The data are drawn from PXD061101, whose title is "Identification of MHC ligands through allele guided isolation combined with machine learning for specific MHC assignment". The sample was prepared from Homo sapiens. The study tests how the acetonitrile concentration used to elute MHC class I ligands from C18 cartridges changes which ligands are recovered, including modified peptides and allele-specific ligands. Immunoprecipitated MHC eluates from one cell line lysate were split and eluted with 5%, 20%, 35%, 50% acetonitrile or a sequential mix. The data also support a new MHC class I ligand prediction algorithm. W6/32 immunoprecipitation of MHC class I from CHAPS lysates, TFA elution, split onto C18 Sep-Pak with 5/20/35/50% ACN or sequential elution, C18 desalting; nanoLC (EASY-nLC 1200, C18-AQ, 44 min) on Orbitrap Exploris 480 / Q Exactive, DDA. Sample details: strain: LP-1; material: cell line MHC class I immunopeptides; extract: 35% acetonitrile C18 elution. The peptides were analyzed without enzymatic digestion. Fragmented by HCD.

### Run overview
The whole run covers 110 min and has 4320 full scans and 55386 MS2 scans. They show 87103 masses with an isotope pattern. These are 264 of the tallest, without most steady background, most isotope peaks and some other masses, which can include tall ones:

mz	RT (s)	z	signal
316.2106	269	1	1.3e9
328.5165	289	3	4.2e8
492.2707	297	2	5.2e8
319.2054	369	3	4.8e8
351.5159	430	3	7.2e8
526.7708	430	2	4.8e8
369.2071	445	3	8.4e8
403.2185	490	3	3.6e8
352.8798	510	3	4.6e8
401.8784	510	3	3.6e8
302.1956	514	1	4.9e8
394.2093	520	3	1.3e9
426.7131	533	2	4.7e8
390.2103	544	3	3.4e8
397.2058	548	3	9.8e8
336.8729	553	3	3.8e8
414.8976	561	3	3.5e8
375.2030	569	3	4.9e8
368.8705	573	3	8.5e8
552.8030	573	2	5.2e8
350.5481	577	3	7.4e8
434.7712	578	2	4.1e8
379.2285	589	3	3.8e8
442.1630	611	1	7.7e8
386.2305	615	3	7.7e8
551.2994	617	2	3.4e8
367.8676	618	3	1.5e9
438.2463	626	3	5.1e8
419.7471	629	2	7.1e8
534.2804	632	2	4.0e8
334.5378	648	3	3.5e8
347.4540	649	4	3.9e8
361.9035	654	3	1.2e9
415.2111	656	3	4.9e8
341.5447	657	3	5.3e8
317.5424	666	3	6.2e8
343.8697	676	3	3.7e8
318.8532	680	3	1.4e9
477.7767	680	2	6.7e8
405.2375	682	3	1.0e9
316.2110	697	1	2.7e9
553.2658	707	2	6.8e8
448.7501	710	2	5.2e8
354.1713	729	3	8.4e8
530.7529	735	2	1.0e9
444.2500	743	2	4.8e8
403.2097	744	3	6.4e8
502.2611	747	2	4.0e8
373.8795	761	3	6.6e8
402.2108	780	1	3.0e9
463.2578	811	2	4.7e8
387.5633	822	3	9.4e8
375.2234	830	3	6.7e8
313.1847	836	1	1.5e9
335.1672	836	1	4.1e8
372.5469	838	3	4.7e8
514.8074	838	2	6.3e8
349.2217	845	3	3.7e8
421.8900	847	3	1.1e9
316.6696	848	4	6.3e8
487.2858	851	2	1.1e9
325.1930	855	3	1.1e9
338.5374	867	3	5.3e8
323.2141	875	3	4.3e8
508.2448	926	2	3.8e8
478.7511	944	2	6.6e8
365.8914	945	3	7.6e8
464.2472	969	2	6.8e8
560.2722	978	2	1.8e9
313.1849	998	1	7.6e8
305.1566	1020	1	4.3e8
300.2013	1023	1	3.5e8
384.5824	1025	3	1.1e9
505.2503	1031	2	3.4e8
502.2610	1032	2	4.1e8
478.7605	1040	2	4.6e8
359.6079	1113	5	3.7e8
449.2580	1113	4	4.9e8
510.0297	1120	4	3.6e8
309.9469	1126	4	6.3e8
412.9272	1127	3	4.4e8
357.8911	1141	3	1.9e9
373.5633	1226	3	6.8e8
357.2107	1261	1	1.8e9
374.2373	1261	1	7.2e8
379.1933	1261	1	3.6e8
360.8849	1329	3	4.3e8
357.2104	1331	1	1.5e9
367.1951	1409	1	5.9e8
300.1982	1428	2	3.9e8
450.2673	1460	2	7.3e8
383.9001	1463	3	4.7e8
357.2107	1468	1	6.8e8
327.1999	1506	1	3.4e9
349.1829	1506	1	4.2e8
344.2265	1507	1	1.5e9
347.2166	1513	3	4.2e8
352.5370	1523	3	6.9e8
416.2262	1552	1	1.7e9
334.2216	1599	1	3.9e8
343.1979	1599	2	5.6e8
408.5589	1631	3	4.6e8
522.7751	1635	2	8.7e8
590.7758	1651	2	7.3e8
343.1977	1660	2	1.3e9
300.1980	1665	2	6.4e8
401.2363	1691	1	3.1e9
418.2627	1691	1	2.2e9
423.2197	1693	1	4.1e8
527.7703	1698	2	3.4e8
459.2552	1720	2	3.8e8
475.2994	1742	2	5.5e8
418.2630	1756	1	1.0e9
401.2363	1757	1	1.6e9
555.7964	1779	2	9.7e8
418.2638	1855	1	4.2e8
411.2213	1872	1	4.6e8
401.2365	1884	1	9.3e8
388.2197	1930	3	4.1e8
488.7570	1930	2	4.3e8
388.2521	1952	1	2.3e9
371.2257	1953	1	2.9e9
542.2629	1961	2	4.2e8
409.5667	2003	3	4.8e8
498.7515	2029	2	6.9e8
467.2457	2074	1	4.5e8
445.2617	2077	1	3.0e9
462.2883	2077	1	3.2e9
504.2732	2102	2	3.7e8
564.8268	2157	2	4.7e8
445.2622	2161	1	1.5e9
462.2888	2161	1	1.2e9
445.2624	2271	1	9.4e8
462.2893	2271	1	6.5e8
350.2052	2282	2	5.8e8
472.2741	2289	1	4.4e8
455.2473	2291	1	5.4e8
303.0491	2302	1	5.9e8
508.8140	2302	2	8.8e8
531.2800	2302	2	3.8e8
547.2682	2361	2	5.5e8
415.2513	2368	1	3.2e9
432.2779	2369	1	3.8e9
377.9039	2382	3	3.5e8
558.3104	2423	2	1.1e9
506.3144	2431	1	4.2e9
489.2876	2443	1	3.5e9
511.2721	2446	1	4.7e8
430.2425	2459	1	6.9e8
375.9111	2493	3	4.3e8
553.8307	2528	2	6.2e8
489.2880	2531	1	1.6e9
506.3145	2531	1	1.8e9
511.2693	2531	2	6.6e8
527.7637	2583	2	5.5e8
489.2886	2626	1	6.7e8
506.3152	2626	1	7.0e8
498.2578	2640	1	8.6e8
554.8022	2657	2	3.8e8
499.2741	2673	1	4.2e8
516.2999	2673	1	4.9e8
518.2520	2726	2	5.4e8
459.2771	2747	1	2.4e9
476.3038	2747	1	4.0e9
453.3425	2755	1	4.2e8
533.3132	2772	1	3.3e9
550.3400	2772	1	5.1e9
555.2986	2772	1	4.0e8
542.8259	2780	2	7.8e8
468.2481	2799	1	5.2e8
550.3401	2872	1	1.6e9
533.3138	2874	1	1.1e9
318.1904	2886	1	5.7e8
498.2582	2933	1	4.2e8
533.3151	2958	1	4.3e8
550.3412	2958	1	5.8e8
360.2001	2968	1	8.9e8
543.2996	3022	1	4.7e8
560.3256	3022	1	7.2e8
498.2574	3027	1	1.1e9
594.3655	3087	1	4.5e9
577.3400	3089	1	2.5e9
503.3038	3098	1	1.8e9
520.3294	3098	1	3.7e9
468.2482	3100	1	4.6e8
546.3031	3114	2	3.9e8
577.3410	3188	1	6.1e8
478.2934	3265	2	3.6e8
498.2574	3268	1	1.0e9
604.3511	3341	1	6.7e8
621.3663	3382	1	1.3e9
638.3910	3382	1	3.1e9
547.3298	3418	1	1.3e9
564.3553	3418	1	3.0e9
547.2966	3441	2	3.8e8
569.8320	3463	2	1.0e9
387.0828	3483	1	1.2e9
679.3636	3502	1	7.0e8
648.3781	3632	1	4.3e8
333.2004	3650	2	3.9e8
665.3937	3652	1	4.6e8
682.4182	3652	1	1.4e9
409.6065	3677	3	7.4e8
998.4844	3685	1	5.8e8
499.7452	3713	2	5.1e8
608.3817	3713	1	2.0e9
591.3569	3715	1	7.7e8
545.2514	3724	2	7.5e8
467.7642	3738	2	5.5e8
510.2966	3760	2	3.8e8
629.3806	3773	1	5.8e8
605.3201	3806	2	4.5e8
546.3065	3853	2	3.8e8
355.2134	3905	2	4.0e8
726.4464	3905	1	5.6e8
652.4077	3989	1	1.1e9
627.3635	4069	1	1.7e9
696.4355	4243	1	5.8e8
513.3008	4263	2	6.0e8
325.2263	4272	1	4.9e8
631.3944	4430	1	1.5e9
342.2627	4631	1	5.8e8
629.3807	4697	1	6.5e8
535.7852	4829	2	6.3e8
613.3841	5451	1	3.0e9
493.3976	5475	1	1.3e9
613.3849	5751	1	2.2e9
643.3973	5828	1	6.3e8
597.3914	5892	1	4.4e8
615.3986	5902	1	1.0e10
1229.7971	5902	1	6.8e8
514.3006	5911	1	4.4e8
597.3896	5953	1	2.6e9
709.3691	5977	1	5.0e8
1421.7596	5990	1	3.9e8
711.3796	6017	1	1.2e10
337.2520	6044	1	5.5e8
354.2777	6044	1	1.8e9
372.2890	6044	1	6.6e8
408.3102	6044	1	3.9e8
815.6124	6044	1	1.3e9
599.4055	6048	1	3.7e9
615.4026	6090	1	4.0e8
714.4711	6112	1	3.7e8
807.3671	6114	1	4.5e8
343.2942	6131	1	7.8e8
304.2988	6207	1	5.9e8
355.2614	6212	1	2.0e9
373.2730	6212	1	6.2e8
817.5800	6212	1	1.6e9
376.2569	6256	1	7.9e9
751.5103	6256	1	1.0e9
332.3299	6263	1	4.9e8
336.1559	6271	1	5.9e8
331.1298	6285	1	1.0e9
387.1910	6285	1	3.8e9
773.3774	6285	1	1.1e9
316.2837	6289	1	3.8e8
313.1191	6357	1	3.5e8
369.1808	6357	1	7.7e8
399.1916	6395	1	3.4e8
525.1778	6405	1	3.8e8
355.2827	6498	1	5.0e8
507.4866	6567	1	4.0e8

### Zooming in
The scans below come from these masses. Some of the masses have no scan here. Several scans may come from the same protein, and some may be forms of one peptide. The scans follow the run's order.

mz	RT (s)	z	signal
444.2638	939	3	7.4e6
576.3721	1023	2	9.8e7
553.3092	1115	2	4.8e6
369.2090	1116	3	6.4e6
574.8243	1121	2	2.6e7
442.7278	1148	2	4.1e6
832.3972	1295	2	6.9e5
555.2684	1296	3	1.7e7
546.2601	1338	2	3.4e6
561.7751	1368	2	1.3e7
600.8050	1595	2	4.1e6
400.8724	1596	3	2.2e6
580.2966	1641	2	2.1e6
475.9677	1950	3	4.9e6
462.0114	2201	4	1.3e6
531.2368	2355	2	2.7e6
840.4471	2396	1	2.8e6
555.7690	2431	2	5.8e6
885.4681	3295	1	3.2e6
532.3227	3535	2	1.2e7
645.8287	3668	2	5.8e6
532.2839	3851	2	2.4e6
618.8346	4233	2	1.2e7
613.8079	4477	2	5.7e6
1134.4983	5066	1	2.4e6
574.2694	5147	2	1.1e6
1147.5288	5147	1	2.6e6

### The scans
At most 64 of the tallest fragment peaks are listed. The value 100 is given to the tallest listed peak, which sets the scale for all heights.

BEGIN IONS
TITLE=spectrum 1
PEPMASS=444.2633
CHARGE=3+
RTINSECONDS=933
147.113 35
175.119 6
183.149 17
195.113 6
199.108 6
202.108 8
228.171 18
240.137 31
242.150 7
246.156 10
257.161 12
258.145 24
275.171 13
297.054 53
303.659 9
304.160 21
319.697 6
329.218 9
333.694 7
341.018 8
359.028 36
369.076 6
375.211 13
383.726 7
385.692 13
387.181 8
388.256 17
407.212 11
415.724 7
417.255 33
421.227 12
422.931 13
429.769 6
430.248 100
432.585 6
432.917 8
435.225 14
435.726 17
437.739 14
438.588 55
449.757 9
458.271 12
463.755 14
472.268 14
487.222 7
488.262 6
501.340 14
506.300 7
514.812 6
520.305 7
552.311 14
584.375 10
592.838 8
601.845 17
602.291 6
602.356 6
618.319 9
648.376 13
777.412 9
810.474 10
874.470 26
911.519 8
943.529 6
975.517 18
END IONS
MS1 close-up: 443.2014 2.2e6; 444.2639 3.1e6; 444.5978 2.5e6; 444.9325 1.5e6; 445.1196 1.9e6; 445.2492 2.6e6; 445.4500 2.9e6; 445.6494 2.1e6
Marked peaks: y1 = 147.113 | y2 = 275.171 | y3 = 388.256 | y4 = 501.340 | y5 = 648.376 | y6 = 777.412 | y7 = 874.470 | y7++ = 437.739 | y8 = 975.517 | y8++ = 488.262 | y9++ = 552.311 | y10++ = 601.845 | b2 = 228.171 | b7++ = 415.724 | b8 = 943.529 | b8++ = 472.268 | b10++ = 592.838 | y2-H2O = 257.161 | y2-NH3 = 258.145 | y5-CH4SO = 584.375 | y7-CH4SO = 810.474 | y8-CH4SO = 911.519 | b6-NH3++ = 333.694 | b7-NH3++ = 407.212 | b8-NH3++ = 463.755 | precursor-CH4SO+++ = 422.931 | precursor-NH3+++ = 438.588 | internal VKT = 329.218 | internal PEM[+15.9949]I = 487.222
Candidate peptides:
- KVKTPEM[+15.9949]IIQK	99%
From: Neuroblast differentiation-associated protein AHNAK (AHNAK, Q09666)

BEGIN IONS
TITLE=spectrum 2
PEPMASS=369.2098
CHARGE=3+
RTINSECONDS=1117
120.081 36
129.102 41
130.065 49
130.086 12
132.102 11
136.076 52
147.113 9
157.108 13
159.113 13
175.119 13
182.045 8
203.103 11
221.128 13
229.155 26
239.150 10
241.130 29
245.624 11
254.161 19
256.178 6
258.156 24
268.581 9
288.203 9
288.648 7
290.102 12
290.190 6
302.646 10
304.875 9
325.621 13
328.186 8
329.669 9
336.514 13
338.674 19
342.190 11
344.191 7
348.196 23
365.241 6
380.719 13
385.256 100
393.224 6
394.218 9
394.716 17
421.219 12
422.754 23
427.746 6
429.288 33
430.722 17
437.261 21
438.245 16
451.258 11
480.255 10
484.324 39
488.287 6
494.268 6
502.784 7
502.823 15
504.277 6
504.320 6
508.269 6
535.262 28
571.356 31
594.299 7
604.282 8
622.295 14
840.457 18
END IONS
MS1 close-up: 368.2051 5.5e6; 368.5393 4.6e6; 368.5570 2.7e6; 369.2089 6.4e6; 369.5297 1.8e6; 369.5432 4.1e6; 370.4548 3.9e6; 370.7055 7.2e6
Marked peaks: y1 = 132.102 | y2 = 229.155 | y3 = 385.256 | y4 = 484.324 | y5 = 571.356 | y8++ = 502.784 | b2 = 258.156 | b3 = 421.219 | b4 = 535.262 | b5 = 622.295 | y8-NH3++ = 494.268 | b2-NH3 = 241.130 | b5-H2O = 604.282 | b5-H2O++ = 302.646 | b7-NH3++ = 430.722 | a3 = 393.224 | a5 = 594.299 | immonium Y = 136.076
Candidate peptides:
- TRYNSVRPL	99%
From: E3 ubiquitin-protein ligase COP1 (COP1, Q8NHY2)

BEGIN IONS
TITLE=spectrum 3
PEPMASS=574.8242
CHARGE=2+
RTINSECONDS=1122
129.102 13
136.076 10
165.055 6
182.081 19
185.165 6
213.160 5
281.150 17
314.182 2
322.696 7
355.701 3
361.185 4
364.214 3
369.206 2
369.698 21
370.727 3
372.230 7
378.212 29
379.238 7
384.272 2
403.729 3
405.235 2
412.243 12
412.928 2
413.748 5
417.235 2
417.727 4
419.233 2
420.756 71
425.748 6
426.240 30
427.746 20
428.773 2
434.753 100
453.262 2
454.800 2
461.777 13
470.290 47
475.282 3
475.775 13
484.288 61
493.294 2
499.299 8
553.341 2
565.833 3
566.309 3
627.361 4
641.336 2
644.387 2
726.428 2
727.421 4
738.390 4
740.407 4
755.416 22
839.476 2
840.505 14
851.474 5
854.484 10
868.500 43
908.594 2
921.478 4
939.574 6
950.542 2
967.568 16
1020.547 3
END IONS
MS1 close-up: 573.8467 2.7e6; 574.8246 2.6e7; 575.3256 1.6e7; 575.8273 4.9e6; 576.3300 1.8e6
Marked peaks: y1 = 182.081 | y2 = 281.150 | y7 = 921.478 | y8 = 1020.547 | b3 = 384.272 | b4 = 499.299 | b5 = 627.361 | b5++ = 314.182 | b6 = 755.416 | b6++ = 378.212 | b7 = 868.500 | b7++ = 434.753 | b8 = 967.568 | b8++ = 484.288 | b6-NH3 = 738.390 | b6-H2O++ = 369.206 | b6-NH3++ = 369.698 | b7-NH3 = 851.474 | b7-H2O++ = 425.748 | b7-NH3++ = 426.240 | b8-NH3 = 950.542 | b8-H2O++ = 475.282 | b8-NH3++ = 475.775 | a6 = 727.421 | a7 = 840.505 | a8 = 939.574 | precursor-NH3++ = 566.309 | internal LV-CO = 185.165 | internal LV = 213.160 | immonium Y = 136.076
Candidate peptides:
- KVRDQQLVY	99%
From: Anaphase-promoting complex subunit 2 (ANAPC2, Q9UJX6)

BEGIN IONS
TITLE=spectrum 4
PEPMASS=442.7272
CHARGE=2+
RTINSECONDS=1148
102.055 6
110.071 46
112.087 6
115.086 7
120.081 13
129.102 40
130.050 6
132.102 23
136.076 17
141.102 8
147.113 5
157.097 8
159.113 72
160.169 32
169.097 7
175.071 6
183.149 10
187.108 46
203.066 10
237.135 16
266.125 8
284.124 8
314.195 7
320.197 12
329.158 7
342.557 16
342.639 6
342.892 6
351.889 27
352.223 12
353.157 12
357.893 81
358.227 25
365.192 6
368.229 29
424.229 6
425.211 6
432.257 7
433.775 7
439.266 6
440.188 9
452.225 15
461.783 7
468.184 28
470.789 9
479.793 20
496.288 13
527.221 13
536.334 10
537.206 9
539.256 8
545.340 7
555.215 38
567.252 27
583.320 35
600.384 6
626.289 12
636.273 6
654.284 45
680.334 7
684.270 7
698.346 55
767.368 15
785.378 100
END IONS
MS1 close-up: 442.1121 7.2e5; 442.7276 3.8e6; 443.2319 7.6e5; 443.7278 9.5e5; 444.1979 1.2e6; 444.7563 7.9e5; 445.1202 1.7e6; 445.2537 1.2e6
Marked peaks: y1 = 132.102 | y3 = 368.229 | y4 = 439.266 | y5 = 496.288 | y6 = 583.320 | y7 = 698.346 | y8 = 785.378 | b2 = 187.108 | b7 = 654.284 | y7-H2O = 680.334 | y8-H2O = 767.368 | b2-H2O = 169.097 | b3-H2O = 284.124 | b7-H2O = 636.273 | a2 = 159.113 | a7 = 626.289 | internal SD-CO = 175.071 | internal SD = 203.066 | internal HV = 237.135 | internal GAH = 266.125 | internal SGAH = 353.157 | internal GAHV = 365.192 | immonium H = 110.071
Candidate peptides:
- VSDSGAHVL	99%
From: Integrator complex subunit 13 (INTS13, Q9NVM9)

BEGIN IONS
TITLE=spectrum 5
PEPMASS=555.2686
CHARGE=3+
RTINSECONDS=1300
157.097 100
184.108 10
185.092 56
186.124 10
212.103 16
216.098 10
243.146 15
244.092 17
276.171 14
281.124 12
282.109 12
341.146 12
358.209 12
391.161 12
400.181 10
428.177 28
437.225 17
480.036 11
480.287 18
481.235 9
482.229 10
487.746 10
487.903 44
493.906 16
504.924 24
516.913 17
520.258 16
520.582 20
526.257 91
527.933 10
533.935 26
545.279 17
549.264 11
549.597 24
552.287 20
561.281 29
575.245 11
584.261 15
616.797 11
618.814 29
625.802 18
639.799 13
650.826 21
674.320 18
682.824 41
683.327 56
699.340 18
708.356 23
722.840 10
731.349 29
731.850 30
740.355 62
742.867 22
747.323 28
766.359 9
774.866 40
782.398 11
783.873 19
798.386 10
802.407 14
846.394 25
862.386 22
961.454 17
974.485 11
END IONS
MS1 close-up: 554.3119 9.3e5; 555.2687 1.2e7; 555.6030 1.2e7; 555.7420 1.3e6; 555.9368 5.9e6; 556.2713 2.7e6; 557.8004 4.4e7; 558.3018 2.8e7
Marked peaks: y4 = 358.209 | y6 = 552.287 | y8 = 862.386 | y9 = 961.454 | y9++ = 481.235 | y10++ = 545.279 | y11++ = 618.814 | y12++ = 683.327 | y13++ = 740.355 | y13+++ = 493.906 | y14+++ = 526.257 | b2 = 185.092 | b4 = 428.177 | b5 = 575.245 | b7 = 802.407 | b14++ = 774.866 | y8-CH4SO = 798.386 | y13-CH4SO++ = 708.356 | y13-H2O++ = 731.349 | b3-H2O = 281.124 | b3-NH3 = 282.109 | b14-NH3++ = 766.359 | a2 = 157.097 | a4 = 400.181 | precursor-CH4SO+++ = 533.935 | precursor-H2O+++ = 549.264 | precursor-NH3+++ = 549.597 | internal PN-CO = 184.108 | internal GK = 186.124 | internal PN = 212.103 | internal NE-CO = 216.098 | internal GGK = 243.146 | internal NE = 244.092 | internal FK = 276.171 | internal PNE = 341.146 | internal NEF = 391.161 | y13-H2O++ iso1 = 731.850
Candidate peptides:
- SPNEFKVYM[+15.9949]GHGGKP	99%
From: Cytosolic non-specific dipeptidase (CNDP2, Q96KP4)

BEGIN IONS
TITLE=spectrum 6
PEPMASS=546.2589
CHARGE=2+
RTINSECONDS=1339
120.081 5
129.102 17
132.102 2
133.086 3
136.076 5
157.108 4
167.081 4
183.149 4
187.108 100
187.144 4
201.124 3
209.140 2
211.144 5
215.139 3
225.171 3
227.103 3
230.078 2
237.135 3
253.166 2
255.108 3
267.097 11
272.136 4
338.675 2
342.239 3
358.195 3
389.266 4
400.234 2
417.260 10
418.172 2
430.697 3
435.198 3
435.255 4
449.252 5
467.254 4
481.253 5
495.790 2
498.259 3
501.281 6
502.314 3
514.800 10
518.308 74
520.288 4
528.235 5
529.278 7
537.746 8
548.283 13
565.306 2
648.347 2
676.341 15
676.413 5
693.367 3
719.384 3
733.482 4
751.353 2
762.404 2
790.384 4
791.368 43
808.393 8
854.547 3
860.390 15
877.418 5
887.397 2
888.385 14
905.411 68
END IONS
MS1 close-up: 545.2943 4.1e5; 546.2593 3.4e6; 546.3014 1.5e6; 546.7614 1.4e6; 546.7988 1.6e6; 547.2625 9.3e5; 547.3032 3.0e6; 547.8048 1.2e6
Marked peaks: y2 = 187.108 | b2 = 272.136 | b3 = 435.198 | b4 = 548.283 | b5 = 676.341 | b5++ = 338.675 | b6 = 791.368 | b7 = 905.411 | b2-NH3 = 255.108 | b3-NH3 = 418.172 | b7-H2O = 887.397 | b7-NH3 = 888.385 | a4 = 520.288 | a5 = 648.347 | a7 = 877.418 | precursor-NH3++ = 537.746 | internal DN = 230.078 | immonium Y = 136.076
Candidate peptides:
- DRYLQDNPA	95%
From: Lanosterol 14-alpha demethylase (CYP51A1, Q16850)

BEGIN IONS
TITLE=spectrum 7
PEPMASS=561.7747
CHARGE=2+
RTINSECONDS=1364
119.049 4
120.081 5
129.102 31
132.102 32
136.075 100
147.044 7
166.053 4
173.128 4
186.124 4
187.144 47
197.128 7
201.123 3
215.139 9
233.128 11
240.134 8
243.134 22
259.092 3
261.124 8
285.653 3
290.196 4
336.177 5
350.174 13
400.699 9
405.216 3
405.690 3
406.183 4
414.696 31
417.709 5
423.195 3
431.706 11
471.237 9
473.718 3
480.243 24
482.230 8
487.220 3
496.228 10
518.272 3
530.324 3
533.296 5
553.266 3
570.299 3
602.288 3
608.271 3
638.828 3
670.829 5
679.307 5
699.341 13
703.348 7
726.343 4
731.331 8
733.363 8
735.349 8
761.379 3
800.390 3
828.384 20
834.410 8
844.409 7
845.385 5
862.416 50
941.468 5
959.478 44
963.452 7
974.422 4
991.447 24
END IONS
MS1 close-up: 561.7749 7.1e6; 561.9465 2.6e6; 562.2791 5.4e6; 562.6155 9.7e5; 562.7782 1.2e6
Marked peaks: y1 = 132.102 | y6 = 761.379 | y8 = 959.478 | y8++ = 480.243 | b2 = 261.124 | b4 = 518.272 | b6 = 733.363 | b7++ = 431.706 | b8 = 991.447 | b8++ = 496.228 | y2-H2O = 243.134 | y8-H2O = 941.468 | y8-H2O++ = 471.237 | b5-NH3 = 602.288 | b7-NH3 = 845.385 | b7-NH3++ = 423.195 | b8-NH3 = 974.422 | b8-H2O++ = 487.220 | a2 = 233.128 | a8 = 963.452 | precursor-NH3++ = 553.266 | internal EE = 259.092 | internal PTRTN = 570.299 | internal PTRTNE = 699.341 | immonium Y = 136.075
Candidate peptides:
- YPTRTNEEL	99%
From: Xylosyltransferase 2 (XYLT2, Q9H1B5)

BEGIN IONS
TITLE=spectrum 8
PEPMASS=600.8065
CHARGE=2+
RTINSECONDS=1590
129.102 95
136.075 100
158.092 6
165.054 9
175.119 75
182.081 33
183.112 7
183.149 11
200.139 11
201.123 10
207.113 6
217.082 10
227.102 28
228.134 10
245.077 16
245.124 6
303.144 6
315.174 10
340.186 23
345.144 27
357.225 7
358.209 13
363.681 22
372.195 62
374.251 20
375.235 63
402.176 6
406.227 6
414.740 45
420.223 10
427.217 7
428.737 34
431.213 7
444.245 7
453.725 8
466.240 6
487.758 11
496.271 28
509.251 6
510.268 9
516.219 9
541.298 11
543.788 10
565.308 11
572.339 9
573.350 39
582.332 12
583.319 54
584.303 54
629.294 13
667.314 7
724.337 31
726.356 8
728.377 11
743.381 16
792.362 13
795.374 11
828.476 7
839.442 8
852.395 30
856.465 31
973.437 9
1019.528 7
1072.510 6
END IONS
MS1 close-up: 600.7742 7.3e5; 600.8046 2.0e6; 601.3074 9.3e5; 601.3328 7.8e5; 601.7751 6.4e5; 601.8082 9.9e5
Marked peaks: y1 = 182.081 | y2 = 345.144 | y7 = 973.437 | y8 = 1072.510 | b5++ = 315.174 | b6 = 743.381 | b6++ = 372.195 | b7 = 856.465 | b7++ = 428.737 | b8 = 1019.528 | b8++ = 510.268 | y6-H2O = 792.362 | b6-NH3 = 726.356 | b6-NH3++ = 363.681 | b7-NH3 = 839.442 | b7-NH3++ = 420.223 | a7 = 828.476 | internal YTH = 402.176 | internal THNL = 466.240 | internal YTHN = 516.219 | immonium Y = 136.075
Candidate peptides:
- KVYTHNLYY	99%
From: KIF-binding protein (KIFBP, Q96EK5)

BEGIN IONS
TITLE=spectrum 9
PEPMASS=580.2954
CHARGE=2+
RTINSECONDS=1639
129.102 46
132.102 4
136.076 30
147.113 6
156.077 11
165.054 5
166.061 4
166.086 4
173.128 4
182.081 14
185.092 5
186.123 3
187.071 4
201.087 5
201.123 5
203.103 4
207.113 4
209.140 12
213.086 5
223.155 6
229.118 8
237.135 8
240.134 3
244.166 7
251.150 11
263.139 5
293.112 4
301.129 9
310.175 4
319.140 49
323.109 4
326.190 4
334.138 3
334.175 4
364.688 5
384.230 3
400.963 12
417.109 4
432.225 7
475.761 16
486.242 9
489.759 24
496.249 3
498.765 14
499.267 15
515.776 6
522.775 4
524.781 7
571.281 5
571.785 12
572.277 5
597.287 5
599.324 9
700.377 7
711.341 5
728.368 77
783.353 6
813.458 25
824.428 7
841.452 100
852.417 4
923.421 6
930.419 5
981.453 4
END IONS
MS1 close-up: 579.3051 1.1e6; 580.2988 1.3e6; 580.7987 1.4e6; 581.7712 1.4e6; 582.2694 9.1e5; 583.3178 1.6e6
Marked peaks: y1 = 182.081 | y2 = 319.140 | y3 = 432.225 | b4 = 486.242 | b5 = 599.324 | b6 = 728.368 | b6++ = 364.688 | b7 = 841.452 | b8++ = 489.759 | y2-H2O = 301.129 | b6-NH3 = 711.341 | b7-NH3 = 824.428 | a6 = 700.377 | a7 = 813.458 | precursor-NH3++ = 571.785 | internal LH-CO = 223.155 | internal LH = 251.150 | immonium Y = 136.076
Candidate peptides:
- RTNNIELHY	99%
From: Integrator complex subunit 13 (INTS13, Q9NVM9)

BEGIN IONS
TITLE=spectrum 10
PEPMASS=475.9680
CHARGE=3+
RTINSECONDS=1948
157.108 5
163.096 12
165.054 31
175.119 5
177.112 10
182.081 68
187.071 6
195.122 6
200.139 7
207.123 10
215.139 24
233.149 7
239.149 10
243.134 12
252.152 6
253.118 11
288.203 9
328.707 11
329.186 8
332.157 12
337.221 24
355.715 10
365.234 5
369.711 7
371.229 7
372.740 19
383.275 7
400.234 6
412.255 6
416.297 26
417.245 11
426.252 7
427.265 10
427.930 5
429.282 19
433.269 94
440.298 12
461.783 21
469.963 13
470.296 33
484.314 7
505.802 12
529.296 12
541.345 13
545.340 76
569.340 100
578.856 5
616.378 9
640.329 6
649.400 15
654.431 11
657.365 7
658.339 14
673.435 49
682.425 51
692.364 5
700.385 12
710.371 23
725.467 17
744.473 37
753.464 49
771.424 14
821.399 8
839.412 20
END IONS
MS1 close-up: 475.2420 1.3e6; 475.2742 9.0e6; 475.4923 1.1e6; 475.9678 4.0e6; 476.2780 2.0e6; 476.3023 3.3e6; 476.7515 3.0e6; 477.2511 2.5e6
Marked peaks: y3 = 416.297 | y4 = 545.340 | y5 = 673.435 | y5++ = 337.221 | y6 = 744.473 | y6++ = 372.740 | y7++ = 429.282 | y10++ = 578.856 | b3 = 383.275 | b4 = 440.298 | b5 = 569.340 | b6 = 682.425 | b7 = 753.464 | b9++ = 505.802 | y3-NH3++ = 200.139 | y5-NH3++ = 328.707 | a5 = 541.345 | a6 = 654.431 | a7 = 725.467 | precursor-H2O+++ = 469.963 | precursor-NH3+++ = 470.296 | internal GE = 187.071 | internal EL-CO = 215.139 | internal EL = 243.134 | internal KEI = 371.229
Candidate peptides:
- RLIGELAKEIRK	99%
From: Protein S100-A13 (S100A13, Q99584)

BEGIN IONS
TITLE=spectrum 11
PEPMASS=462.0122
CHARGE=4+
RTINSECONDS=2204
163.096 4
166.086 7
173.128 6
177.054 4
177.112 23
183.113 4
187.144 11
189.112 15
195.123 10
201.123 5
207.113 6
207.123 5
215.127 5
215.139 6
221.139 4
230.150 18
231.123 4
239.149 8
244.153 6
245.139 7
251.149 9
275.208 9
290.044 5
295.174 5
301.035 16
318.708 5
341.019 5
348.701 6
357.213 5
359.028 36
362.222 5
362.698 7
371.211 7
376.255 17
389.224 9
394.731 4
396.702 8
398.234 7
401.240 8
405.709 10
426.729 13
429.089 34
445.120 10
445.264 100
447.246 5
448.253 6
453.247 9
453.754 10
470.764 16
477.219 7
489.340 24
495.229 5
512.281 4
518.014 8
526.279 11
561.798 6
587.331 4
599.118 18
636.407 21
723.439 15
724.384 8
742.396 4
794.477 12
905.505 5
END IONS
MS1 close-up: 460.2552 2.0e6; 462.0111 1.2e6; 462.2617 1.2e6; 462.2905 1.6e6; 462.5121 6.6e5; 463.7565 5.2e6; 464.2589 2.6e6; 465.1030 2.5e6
Marked peaks: y2 = 275.208 | y3 = 376.255 | y4 = 489.340 | y5 = 636.407 | y5++ = 318.708 | y6 = 723.439 | y6++ = 362.222 | y7 = 794.477 | b4 = 495.229 | b7++ = 405.709 | b9++ = 526.279 | b10++ = 561.798 | y8-NH3 = 905.505 | b4-H2O = 477.219 | b7-H2O++ = 396.702 | b8-H2O++ = 453.247
Candidate peptides:
- NDKHITTLQASFLTKK	99%
From: Ras-related protein Rab-21 (RAB21, Q9UL25)

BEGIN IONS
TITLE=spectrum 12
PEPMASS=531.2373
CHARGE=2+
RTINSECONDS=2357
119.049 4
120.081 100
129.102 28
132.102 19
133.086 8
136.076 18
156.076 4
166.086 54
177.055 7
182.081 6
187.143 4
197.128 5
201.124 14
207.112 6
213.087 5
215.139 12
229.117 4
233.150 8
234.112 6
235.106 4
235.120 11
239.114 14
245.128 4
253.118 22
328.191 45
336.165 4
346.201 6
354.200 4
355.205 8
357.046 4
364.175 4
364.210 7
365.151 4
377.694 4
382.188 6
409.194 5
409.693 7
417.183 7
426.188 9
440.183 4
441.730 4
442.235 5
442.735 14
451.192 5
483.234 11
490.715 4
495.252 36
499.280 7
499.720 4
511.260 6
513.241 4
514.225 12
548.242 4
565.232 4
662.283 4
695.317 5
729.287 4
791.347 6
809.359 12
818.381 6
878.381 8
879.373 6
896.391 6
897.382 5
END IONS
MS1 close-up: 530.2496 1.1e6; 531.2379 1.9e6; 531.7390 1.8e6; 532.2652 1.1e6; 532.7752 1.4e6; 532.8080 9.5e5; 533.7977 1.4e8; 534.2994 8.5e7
Marked peaks: y1 = 166.086 | y2 = 253.118 | b2 = 245.128 | b3 = 382.188 | b4 = 483.234 | b6 = 695.317 | b7 = 809.359 | b8 = 896.391 | y2-H2O = 235.106 | y6-H2O = 662.283 | y8-NH3 = 897.382 | b3-H2O = 364.175 | b7-H2O = 791.347 | b8-H2O = 878.381 | b8-NH3++ = 440.183 | internal PHT = 336.165 | internal HTPD = 451.192 | immonium F = 120.081
Candidate peptides:
- FPHTPDNSF	99%
From: Alpha-1,6-mannosylglycoprotein 6-beta-N-acetylglucosaminyltransferase A (MGAT5, Q09328) (or a close relative)

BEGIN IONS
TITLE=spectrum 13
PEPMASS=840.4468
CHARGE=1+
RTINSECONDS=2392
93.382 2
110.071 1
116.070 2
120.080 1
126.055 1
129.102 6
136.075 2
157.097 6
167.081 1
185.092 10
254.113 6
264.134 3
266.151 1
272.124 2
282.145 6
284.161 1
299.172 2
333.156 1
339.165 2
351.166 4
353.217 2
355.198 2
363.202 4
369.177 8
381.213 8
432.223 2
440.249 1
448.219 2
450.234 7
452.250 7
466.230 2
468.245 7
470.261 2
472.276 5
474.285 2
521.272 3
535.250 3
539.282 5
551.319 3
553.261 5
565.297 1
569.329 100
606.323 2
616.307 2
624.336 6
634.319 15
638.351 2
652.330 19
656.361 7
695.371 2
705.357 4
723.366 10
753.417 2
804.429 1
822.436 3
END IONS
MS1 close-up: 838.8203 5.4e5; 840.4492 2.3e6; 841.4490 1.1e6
Marked peaks: y5 = 472.276 | y6 = 569.329 | y7 = 656.361 | y8 = 753.417 | b2 = 185.092 | b3 = 272.124 | b4 = 369.177 | b5 = 466.230 | b6 = 553.261 | b7 = 652.330 | b8 = 723.366 | y6-H2O = 551.319 | y7-H2O = 638.351 | b4-H2O = 351.166 | b5-H2O = 448.219 | b6-H2O = 535.250 | b7-H2O = 634.319 | b8-H2O = 705.357 | a2 = 157.097 | a7 = 624.336 | a8 = 695.371 | precursor-H2O = 822.436 | internal PSP-H2O = 264.134 | internal PSV-H2O = 266.151 | internal PSP = 282.145 | internal PSV = 284.161 | internal PSVA = 355.198 | internal PPSV = 381.213 | internal PPSVA = 452.250 | internal PSPPSV = 565.297
Candidate peptides:
- SPSPPSVAV	99%
From: E3 ubiquitin-protein ligase COP1 (COP1, Q8NHY2)

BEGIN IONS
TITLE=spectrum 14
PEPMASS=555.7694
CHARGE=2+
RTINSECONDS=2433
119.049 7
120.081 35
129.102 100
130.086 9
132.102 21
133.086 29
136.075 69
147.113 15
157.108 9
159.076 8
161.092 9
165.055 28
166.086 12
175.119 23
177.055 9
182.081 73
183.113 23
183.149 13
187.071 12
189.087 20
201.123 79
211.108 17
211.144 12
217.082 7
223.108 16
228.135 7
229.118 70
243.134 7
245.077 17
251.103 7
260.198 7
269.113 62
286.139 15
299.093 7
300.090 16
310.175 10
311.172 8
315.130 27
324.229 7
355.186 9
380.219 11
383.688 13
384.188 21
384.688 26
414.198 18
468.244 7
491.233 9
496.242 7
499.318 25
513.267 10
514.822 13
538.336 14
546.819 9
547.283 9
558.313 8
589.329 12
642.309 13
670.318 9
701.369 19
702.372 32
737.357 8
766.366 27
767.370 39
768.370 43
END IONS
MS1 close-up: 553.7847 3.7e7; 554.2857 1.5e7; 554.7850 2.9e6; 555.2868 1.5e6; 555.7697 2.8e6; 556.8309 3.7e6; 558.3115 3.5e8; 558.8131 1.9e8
Marked peaks: y1 = 182.081 | y2 = 269.113 | b2 = 229.118 | b6 = 642.309 | y2-H2O = 251.103 | b2-H2O = 211.108 | b3-H2O = 310.175 | b5-H2O = 496.242 | a2 = 201.123 | internal VGE = 286.139 | internal GEQ = 315.130 | internal VGEQ = 414.198 | immonium Y = 136.075
Candidate peptides:
- EVVGEQVTSY	90%
From: Cytosolic non-specific dipeptidase (CNDP2, Q96KP4)

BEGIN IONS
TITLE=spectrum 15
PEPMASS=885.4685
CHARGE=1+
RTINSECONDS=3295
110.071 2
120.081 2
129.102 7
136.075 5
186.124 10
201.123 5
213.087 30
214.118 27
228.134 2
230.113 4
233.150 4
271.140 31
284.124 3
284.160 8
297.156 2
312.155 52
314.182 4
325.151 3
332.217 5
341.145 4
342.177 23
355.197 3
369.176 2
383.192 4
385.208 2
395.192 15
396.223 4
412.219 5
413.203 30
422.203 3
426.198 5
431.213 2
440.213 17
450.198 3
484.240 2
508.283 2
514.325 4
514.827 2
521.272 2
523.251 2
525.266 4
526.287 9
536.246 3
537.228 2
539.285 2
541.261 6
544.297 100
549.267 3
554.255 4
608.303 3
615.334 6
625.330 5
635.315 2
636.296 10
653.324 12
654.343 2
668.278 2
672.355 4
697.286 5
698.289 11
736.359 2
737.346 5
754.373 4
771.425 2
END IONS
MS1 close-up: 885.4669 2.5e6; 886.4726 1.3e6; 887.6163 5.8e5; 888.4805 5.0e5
Marked peaks: y2 = 233.150 | y3 = 332.217 | y5 = 544.297 | y6 = 615.334 | y7 = 672.355 | y8 = 771.425 | b2 = 214.118 | b3 = 271.140 | b4 = 342.177 | b6 = 554.255 | b7 = 653.324 | b8 = 754.373 | y5-H2O = 526.287 | y7-H2O = 654.343 | b4-NH3 = 325.151 | b5-NH3 = 422.203 | b6-H2O = 536.246 | b6-NH3 = 537.228 | b7-H2O = 635.315 | b7-NH3 = 636.296 | b8-H2O = 736.359 | b8-NH3 = 737.346 | a2 = 186.124 | a4 = 314.182 | a7 = 625.330 | internal VT = 201.123 | internal PD = 213.087 | internal VGA = 228.134 | internal APD = 284.124 | internal PDV = 312.155 | internal GAPD = 341.145 | internal APDV = 383.192 | internal PDVT = 413.203
Candidate peptides:
- NVGAPDVTL	99%
From: Neuroblast differentiation-associated protein AHNAK (AHNAK, Q09666)

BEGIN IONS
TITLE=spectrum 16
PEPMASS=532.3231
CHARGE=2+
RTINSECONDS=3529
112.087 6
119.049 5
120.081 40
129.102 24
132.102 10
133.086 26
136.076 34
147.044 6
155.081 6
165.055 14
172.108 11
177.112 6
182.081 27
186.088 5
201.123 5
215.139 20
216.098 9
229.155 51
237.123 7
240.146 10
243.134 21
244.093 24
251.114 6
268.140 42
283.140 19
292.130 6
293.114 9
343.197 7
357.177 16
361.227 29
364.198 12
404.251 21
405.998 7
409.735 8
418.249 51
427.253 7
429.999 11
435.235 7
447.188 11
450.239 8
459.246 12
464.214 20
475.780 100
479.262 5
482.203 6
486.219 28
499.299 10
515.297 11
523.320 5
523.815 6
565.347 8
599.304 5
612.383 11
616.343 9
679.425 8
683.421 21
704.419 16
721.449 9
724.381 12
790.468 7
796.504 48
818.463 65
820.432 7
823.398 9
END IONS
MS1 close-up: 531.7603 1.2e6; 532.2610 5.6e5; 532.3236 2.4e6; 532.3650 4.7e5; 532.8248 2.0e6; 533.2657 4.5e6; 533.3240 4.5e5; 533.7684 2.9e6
Marked peaks: y1 = 132.102 | y2 = 229.155 | y3 = 343.197 | y4 = 499.299 | y5 = 612.383 | y6 = 683.421 | y7 = 796.504 | b2 = 268.140 | b5 = 565.347 | b6 = 721.449 | b6++ = 361.227 | b7++ = 418.249 | b2-NH3 = 251.114 | b3-NH3 = 364.198 | b4-NH3 = 435.235 | b6-NH3 = 704.419 | b7-NH3 = 818.463 | b7-NH3++ = 409.735 | a2 = 240.146 | precursor-H2O++ = 523.320 | immonium R-NH3 = 112.087
Candidate peptides:
- [-17.0265]-QRLALRNPL	99%
From: Islet cell autoantigen 1 (ICA1, Q05084)
Likely also present: NELEIPGQY, charge 2, m/z 531.76; its peaks: y1 = 182.081 | b2 = 244.093 | b3 = 357.177 | y4 = 464.214 | b4 = 486.219 | b5 = 599.304

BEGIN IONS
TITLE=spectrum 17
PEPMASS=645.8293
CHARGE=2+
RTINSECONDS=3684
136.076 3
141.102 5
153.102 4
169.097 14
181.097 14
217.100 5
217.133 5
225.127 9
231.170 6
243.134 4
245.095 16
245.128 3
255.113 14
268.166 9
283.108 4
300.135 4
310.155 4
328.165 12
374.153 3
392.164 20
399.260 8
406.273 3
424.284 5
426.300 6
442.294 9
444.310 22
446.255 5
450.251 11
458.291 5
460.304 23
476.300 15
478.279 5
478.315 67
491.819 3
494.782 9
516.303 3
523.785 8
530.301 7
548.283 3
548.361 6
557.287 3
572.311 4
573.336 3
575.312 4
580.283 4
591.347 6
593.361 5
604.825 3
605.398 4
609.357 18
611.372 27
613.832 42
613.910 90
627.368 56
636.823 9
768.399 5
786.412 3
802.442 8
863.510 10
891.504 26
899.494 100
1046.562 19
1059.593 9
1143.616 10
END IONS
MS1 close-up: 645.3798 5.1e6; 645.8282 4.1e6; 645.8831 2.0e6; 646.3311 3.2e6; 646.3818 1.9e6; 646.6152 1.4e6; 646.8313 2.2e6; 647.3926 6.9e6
Marked peaks: y5 = 575.312 | y7 = 802.442 | y8 = 899.494 | y8++ = 450.251 | y9 = 1046.562 | y9++ = 523.785 | y10 = 1143.616 | y10++ = 572.311 | b2 = 245.095 | b3 = 392.164 | b10++ = 580.283 | y2-H2O = 243.134 | b2-CH4SO = 181.097 | b3-CH4SO = 328.165 | b3-H2O = 374.153 | a2 = 217.100 | precursor-CH4SO++ = 613.832 | precursor-H2O++ = 636.823
Candidate peptides:
- M[+15.9949]PFPNIRSAEL	99%
From: Putative ATP-dependent DNA helicase DDX12 (DDX12P, Q92771) (or a close relative)

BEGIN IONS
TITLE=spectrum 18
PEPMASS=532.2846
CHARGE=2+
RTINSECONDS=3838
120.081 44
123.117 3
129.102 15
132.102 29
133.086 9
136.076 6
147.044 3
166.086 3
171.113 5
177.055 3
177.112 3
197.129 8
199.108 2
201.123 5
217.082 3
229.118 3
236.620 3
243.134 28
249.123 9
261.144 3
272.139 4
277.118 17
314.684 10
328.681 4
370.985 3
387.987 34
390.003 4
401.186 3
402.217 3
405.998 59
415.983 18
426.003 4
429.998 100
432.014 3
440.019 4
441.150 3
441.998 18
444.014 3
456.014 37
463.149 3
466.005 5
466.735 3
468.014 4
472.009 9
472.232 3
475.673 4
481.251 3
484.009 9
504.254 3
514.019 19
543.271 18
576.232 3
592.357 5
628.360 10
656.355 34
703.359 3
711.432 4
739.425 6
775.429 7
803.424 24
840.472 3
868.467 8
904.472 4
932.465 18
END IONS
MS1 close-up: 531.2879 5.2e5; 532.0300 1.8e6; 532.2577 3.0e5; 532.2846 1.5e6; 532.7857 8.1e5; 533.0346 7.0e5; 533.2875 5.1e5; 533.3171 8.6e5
Marked peaks: y1 = 132.102 | y2 = 261.144 | b4 = 472.232 | b4++ = 236.620 | b5 = 543.271 | b5++ = 272.139 | b6 = 656.355 | b6++ = 328.681 | b7 = 803.424 | b7++ = 402.217 | b8 = 932.465 | b8++ = 466.735 | y2-H2O = 243.134 | b6-CH4SO = 592.357 | b7-CH4SO = 739.425 | b8-CH4SO = 868.467 | a6 = 628.360 | a7 = 775.429 | a8 = 904.472 | immonium F = 120.081
Candidate peptides:
- RPAM[+15.9949]AIFEL	80%
From: Dual specificity mitogen-activated protein kinase kinase 2 (MAP2K2, P36507), if the peptide is right

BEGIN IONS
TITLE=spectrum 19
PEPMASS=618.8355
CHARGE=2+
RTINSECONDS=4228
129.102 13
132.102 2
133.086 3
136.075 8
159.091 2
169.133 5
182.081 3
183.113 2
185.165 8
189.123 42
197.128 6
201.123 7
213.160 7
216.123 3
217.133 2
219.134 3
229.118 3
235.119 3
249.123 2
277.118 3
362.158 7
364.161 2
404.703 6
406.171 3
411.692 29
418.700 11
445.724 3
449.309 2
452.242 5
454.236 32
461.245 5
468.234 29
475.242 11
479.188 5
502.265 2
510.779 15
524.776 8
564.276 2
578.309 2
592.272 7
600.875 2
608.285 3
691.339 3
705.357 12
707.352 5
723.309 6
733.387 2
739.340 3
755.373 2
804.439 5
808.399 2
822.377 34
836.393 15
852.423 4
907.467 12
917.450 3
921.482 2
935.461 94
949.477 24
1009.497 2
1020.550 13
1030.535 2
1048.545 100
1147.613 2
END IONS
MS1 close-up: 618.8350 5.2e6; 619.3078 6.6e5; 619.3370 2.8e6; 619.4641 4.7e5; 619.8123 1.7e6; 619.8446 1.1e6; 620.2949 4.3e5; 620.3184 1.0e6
Marked peaks: y2 = 189.123 | b2 = 197.128 | b5 = 578.309 | b6 = 707.352 | b7 = 822.377 | b7++ = 411.692 | b8 = 935.461 | b8++ = 468.234 | b9 = 1048.545 | b9++ = 524.776 | b10 = 1147.613 | b8-H2O = 917.450 | b9-H2O = 1030.535 | a2 = 169.133 | a8 = 907.467 | a9 = 1020.550 | internal LV-CO = 185.165 | internal DI-CO = 201.123 | internal LV = 213.160 | internal DI = 229.118 | internal PH = 235.119 | internal PHE = 364.161 | internal PHED = 479.188 | internal PHEDI = 592.272 | internal PFPHE = 608.285 | internal PHEDIL = 705.357 | internal PFPHED = 723.309
Candidate peptides:
- VPFPHEDILVA	99%
From: Microtubule-actin cross-linking factor 1, isoforms 6/7 (MACF1, O94854)

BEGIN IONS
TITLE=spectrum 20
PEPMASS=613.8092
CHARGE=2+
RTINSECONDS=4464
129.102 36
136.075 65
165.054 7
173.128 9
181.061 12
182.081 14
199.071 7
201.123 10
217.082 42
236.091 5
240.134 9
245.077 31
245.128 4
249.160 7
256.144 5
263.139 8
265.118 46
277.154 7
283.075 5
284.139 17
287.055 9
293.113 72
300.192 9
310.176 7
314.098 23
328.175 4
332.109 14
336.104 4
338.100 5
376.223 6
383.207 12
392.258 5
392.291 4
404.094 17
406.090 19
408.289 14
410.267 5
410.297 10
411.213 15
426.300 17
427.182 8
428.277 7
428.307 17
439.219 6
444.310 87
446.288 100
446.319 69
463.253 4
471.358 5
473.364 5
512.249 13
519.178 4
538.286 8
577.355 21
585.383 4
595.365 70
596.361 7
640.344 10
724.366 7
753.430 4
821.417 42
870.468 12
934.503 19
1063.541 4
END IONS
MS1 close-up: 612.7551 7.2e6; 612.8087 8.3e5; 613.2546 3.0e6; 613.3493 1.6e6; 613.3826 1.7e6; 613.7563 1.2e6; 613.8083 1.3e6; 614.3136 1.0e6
Marked peaks: y1 = 182.081 | y2 = 310.176 | y3 = 439.219 | y4 = 538.286 | y5 = 724.366 | y6 = 821.417 | y6++ = 411.213 | y7 = 934.503 | y8 = 1063.541 | b2 = 293.113 | a2 = 265.118 | internal PWV = 383.207 | internal PWVE = 512.249 | internal PWVEK = 640.344 | immonium Y = 136.075
Candidate peptides:
- YELPWVEKY	99%
From: Replication factor C subunit 2 (RFC2, P35250)

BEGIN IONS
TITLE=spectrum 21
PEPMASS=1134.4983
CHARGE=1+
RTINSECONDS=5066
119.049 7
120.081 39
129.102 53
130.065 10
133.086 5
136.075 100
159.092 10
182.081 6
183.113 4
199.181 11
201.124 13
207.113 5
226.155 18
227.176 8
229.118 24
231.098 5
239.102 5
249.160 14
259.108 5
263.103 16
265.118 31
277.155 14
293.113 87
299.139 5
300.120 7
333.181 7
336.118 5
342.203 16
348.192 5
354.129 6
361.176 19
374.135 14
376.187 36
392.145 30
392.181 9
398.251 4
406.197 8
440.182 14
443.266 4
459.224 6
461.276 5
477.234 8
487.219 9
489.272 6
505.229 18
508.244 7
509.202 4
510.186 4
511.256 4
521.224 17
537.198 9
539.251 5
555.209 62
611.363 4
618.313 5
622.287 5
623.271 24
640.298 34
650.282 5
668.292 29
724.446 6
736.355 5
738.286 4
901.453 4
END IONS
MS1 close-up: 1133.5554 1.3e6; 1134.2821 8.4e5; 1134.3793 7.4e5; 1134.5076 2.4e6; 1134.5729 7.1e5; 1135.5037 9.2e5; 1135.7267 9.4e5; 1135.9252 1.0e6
Marked peaks: y1 = 182.081 | y2 = 239.102 | y3 = 354.129 | b2 = 293.113 | b3 = 440.182 | b4 = 555.209 | b5 = 668.292 | y3-H2O = 336.118 | b4-H2O = 537.198 | b5-H2O = 650.282 | a2 = 265.118 | a5 = 640.298 | internal LI-CO = 199.181 | internal DL-CO = 201.124 | internal LI = 227.176 | internal DL = 229.118 | internal FD = 263.103 | internal DLI = 342.203 | internal EFD-H2O = 374.135 | internal FDL = 376.187 | internal EFD = 392.145 | internal FDLI = 489.272 | internal EFDL = 505.229 | immonium F = 120.081 | immonium Y = 136.075
Candidate peptides:
- YEFDLIDGY	99%
From: Lanosterol 14-alpha demethylase (CYP51A1, Q16850)

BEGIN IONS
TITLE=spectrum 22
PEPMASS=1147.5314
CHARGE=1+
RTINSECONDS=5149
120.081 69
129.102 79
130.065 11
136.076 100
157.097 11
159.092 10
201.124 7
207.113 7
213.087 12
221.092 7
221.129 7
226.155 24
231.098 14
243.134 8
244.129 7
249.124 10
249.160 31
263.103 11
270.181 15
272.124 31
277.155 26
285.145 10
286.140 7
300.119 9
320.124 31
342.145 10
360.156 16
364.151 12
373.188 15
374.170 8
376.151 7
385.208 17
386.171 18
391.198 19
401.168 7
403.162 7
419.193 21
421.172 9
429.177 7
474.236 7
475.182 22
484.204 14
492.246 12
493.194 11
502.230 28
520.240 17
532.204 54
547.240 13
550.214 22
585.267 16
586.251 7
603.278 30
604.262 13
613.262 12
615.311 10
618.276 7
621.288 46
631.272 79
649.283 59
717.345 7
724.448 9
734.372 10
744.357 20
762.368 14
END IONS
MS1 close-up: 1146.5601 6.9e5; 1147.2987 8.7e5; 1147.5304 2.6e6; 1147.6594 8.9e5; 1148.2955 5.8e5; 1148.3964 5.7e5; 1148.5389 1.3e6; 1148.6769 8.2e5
Marked peaks: y3 = 386.171 | b2 = 231.098 | b4 = 493.194 | b5 = 550.214 | b6 = 649.283 | b7 = 762.368 | b5-H2O = 532.204 | b6-H2O = 631.272 | b7-H2O = 744.357 | a6 = 621.288 | a7 = 734.372 | internal GVI = 270.181 | internal DGV = 272.124 | internal FDG = 320.124 | internal TFD = 364.151 | internal DGVI = 385.208 | internal FDGV = 419.193 | internal TFDG = 421.172 | immonium F = 120.081 | immonium Y = 136.076
Candidate peptides:
- ETFDGVIYGF	99%
From: Translation initiation factor IF-2, mitochondrial (MTIF2, P46199)

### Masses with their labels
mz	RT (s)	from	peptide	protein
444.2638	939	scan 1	KVKTPEM[+15.9949]IIQK	AHNAK
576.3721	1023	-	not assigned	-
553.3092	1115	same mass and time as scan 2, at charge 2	TRYNSVRPL	COP1
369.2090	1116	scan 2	TRYNSVRPL	COP1
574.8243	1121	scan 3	KVRDQQLVY	ANAPC2
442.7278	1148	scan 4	VSDSGAHVL	INTS13
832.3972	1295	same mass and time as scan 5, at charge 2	SPNEFKVYM[+15.9949]GHGGKP	CNDP2
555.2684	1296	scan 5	SPNEFKVYM[+15.9949]GHGGKP	CNDP2
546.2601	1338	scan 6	DRYLQDNPA	CYP51A1
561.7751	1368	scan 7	YPTRTNEEL	XYLT2
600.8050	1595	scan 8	KVYTHNLYY	KIFBP
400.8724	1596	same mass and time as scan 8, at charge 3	KVYTHNLYY	KIFBP
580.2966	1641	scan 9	RTNNIELHY	INTS13
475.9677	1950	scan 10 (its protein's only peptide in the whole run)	RLIGELAKEIRK	S100A13 (rests on one peptide)
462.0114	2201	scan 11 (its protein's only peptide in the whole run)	NDKHITTLQASFLTKK	RAB21 (rests on one peptide)
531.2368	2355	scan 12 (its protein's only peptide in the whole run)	FPHTPDNSF	MGAT5 (or a close relative) (rests on one peptide)
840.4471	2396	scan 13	SPSPPSVAV	COP1
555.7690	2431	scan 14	EVVGEQVTSY	CNDP2
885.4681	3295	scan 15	NVGAPDVTL	AHNAK
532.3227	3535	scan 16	[-17.0265]-QRLALRNPL	ICA1
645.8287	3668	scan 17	M[+15.9949]PFPNIRSAEL	DDX12P (or a close relative)
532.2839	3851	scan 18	RPAM[+15.9949]AIFEL (uncertain)	MAP2K2, if the peptide is right
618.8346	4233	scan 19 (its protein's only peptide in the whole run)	VPFPHEDILVA	MACF1 (rests on one peptide)
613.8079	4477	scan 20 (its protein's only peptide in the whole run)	YELPWVEKY	RFC2 (rests on one peptide)
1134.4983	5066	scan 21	YEFDLIDGY	CYP51A1
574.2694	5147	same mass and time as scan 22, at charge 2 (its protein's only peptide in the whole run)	ETFDGVIYGF	MTIF2 (rests on one peptide)
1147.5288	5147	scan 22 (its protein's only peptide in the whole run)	ETFDGVIYGF	MTIF2 (rests on one peptide)

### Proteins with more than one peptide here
- Scans 1 and 15: 2 peptides of Neuroblast differentiation-associated protein AHNAK (AHNAK, Q09666). These scans cover residues 487-497 and 5357-5365 of its 5890 residues.
- Scans 2 and 13: 2 peptides of E3 ubiquitin-protein ligase COP1 (COP1, Q8NHY2). These scans cover residues 34-42 and 400-408 of its 731 residues.
- Scans 4 and 9: 2 peptides of Integrator complex subunit 13 (INTS13, Q9NVM9). These scans cover residues 80-88 and 322-330 of its 706 residues.
- Scans 5 and 14: 2 peptides of Cytosolic non-specific dipeptidase (CNDP2, Q96KP4). These scans cover residues 351-360 and 370-384 of its 475 residues.
- Scans 6 and 21: 2 peptides of Lanosterol 14-alpha demethylase (CYP51A1, Q16850). These scans cover residues 430-438 and 476-484 of its 509 residues.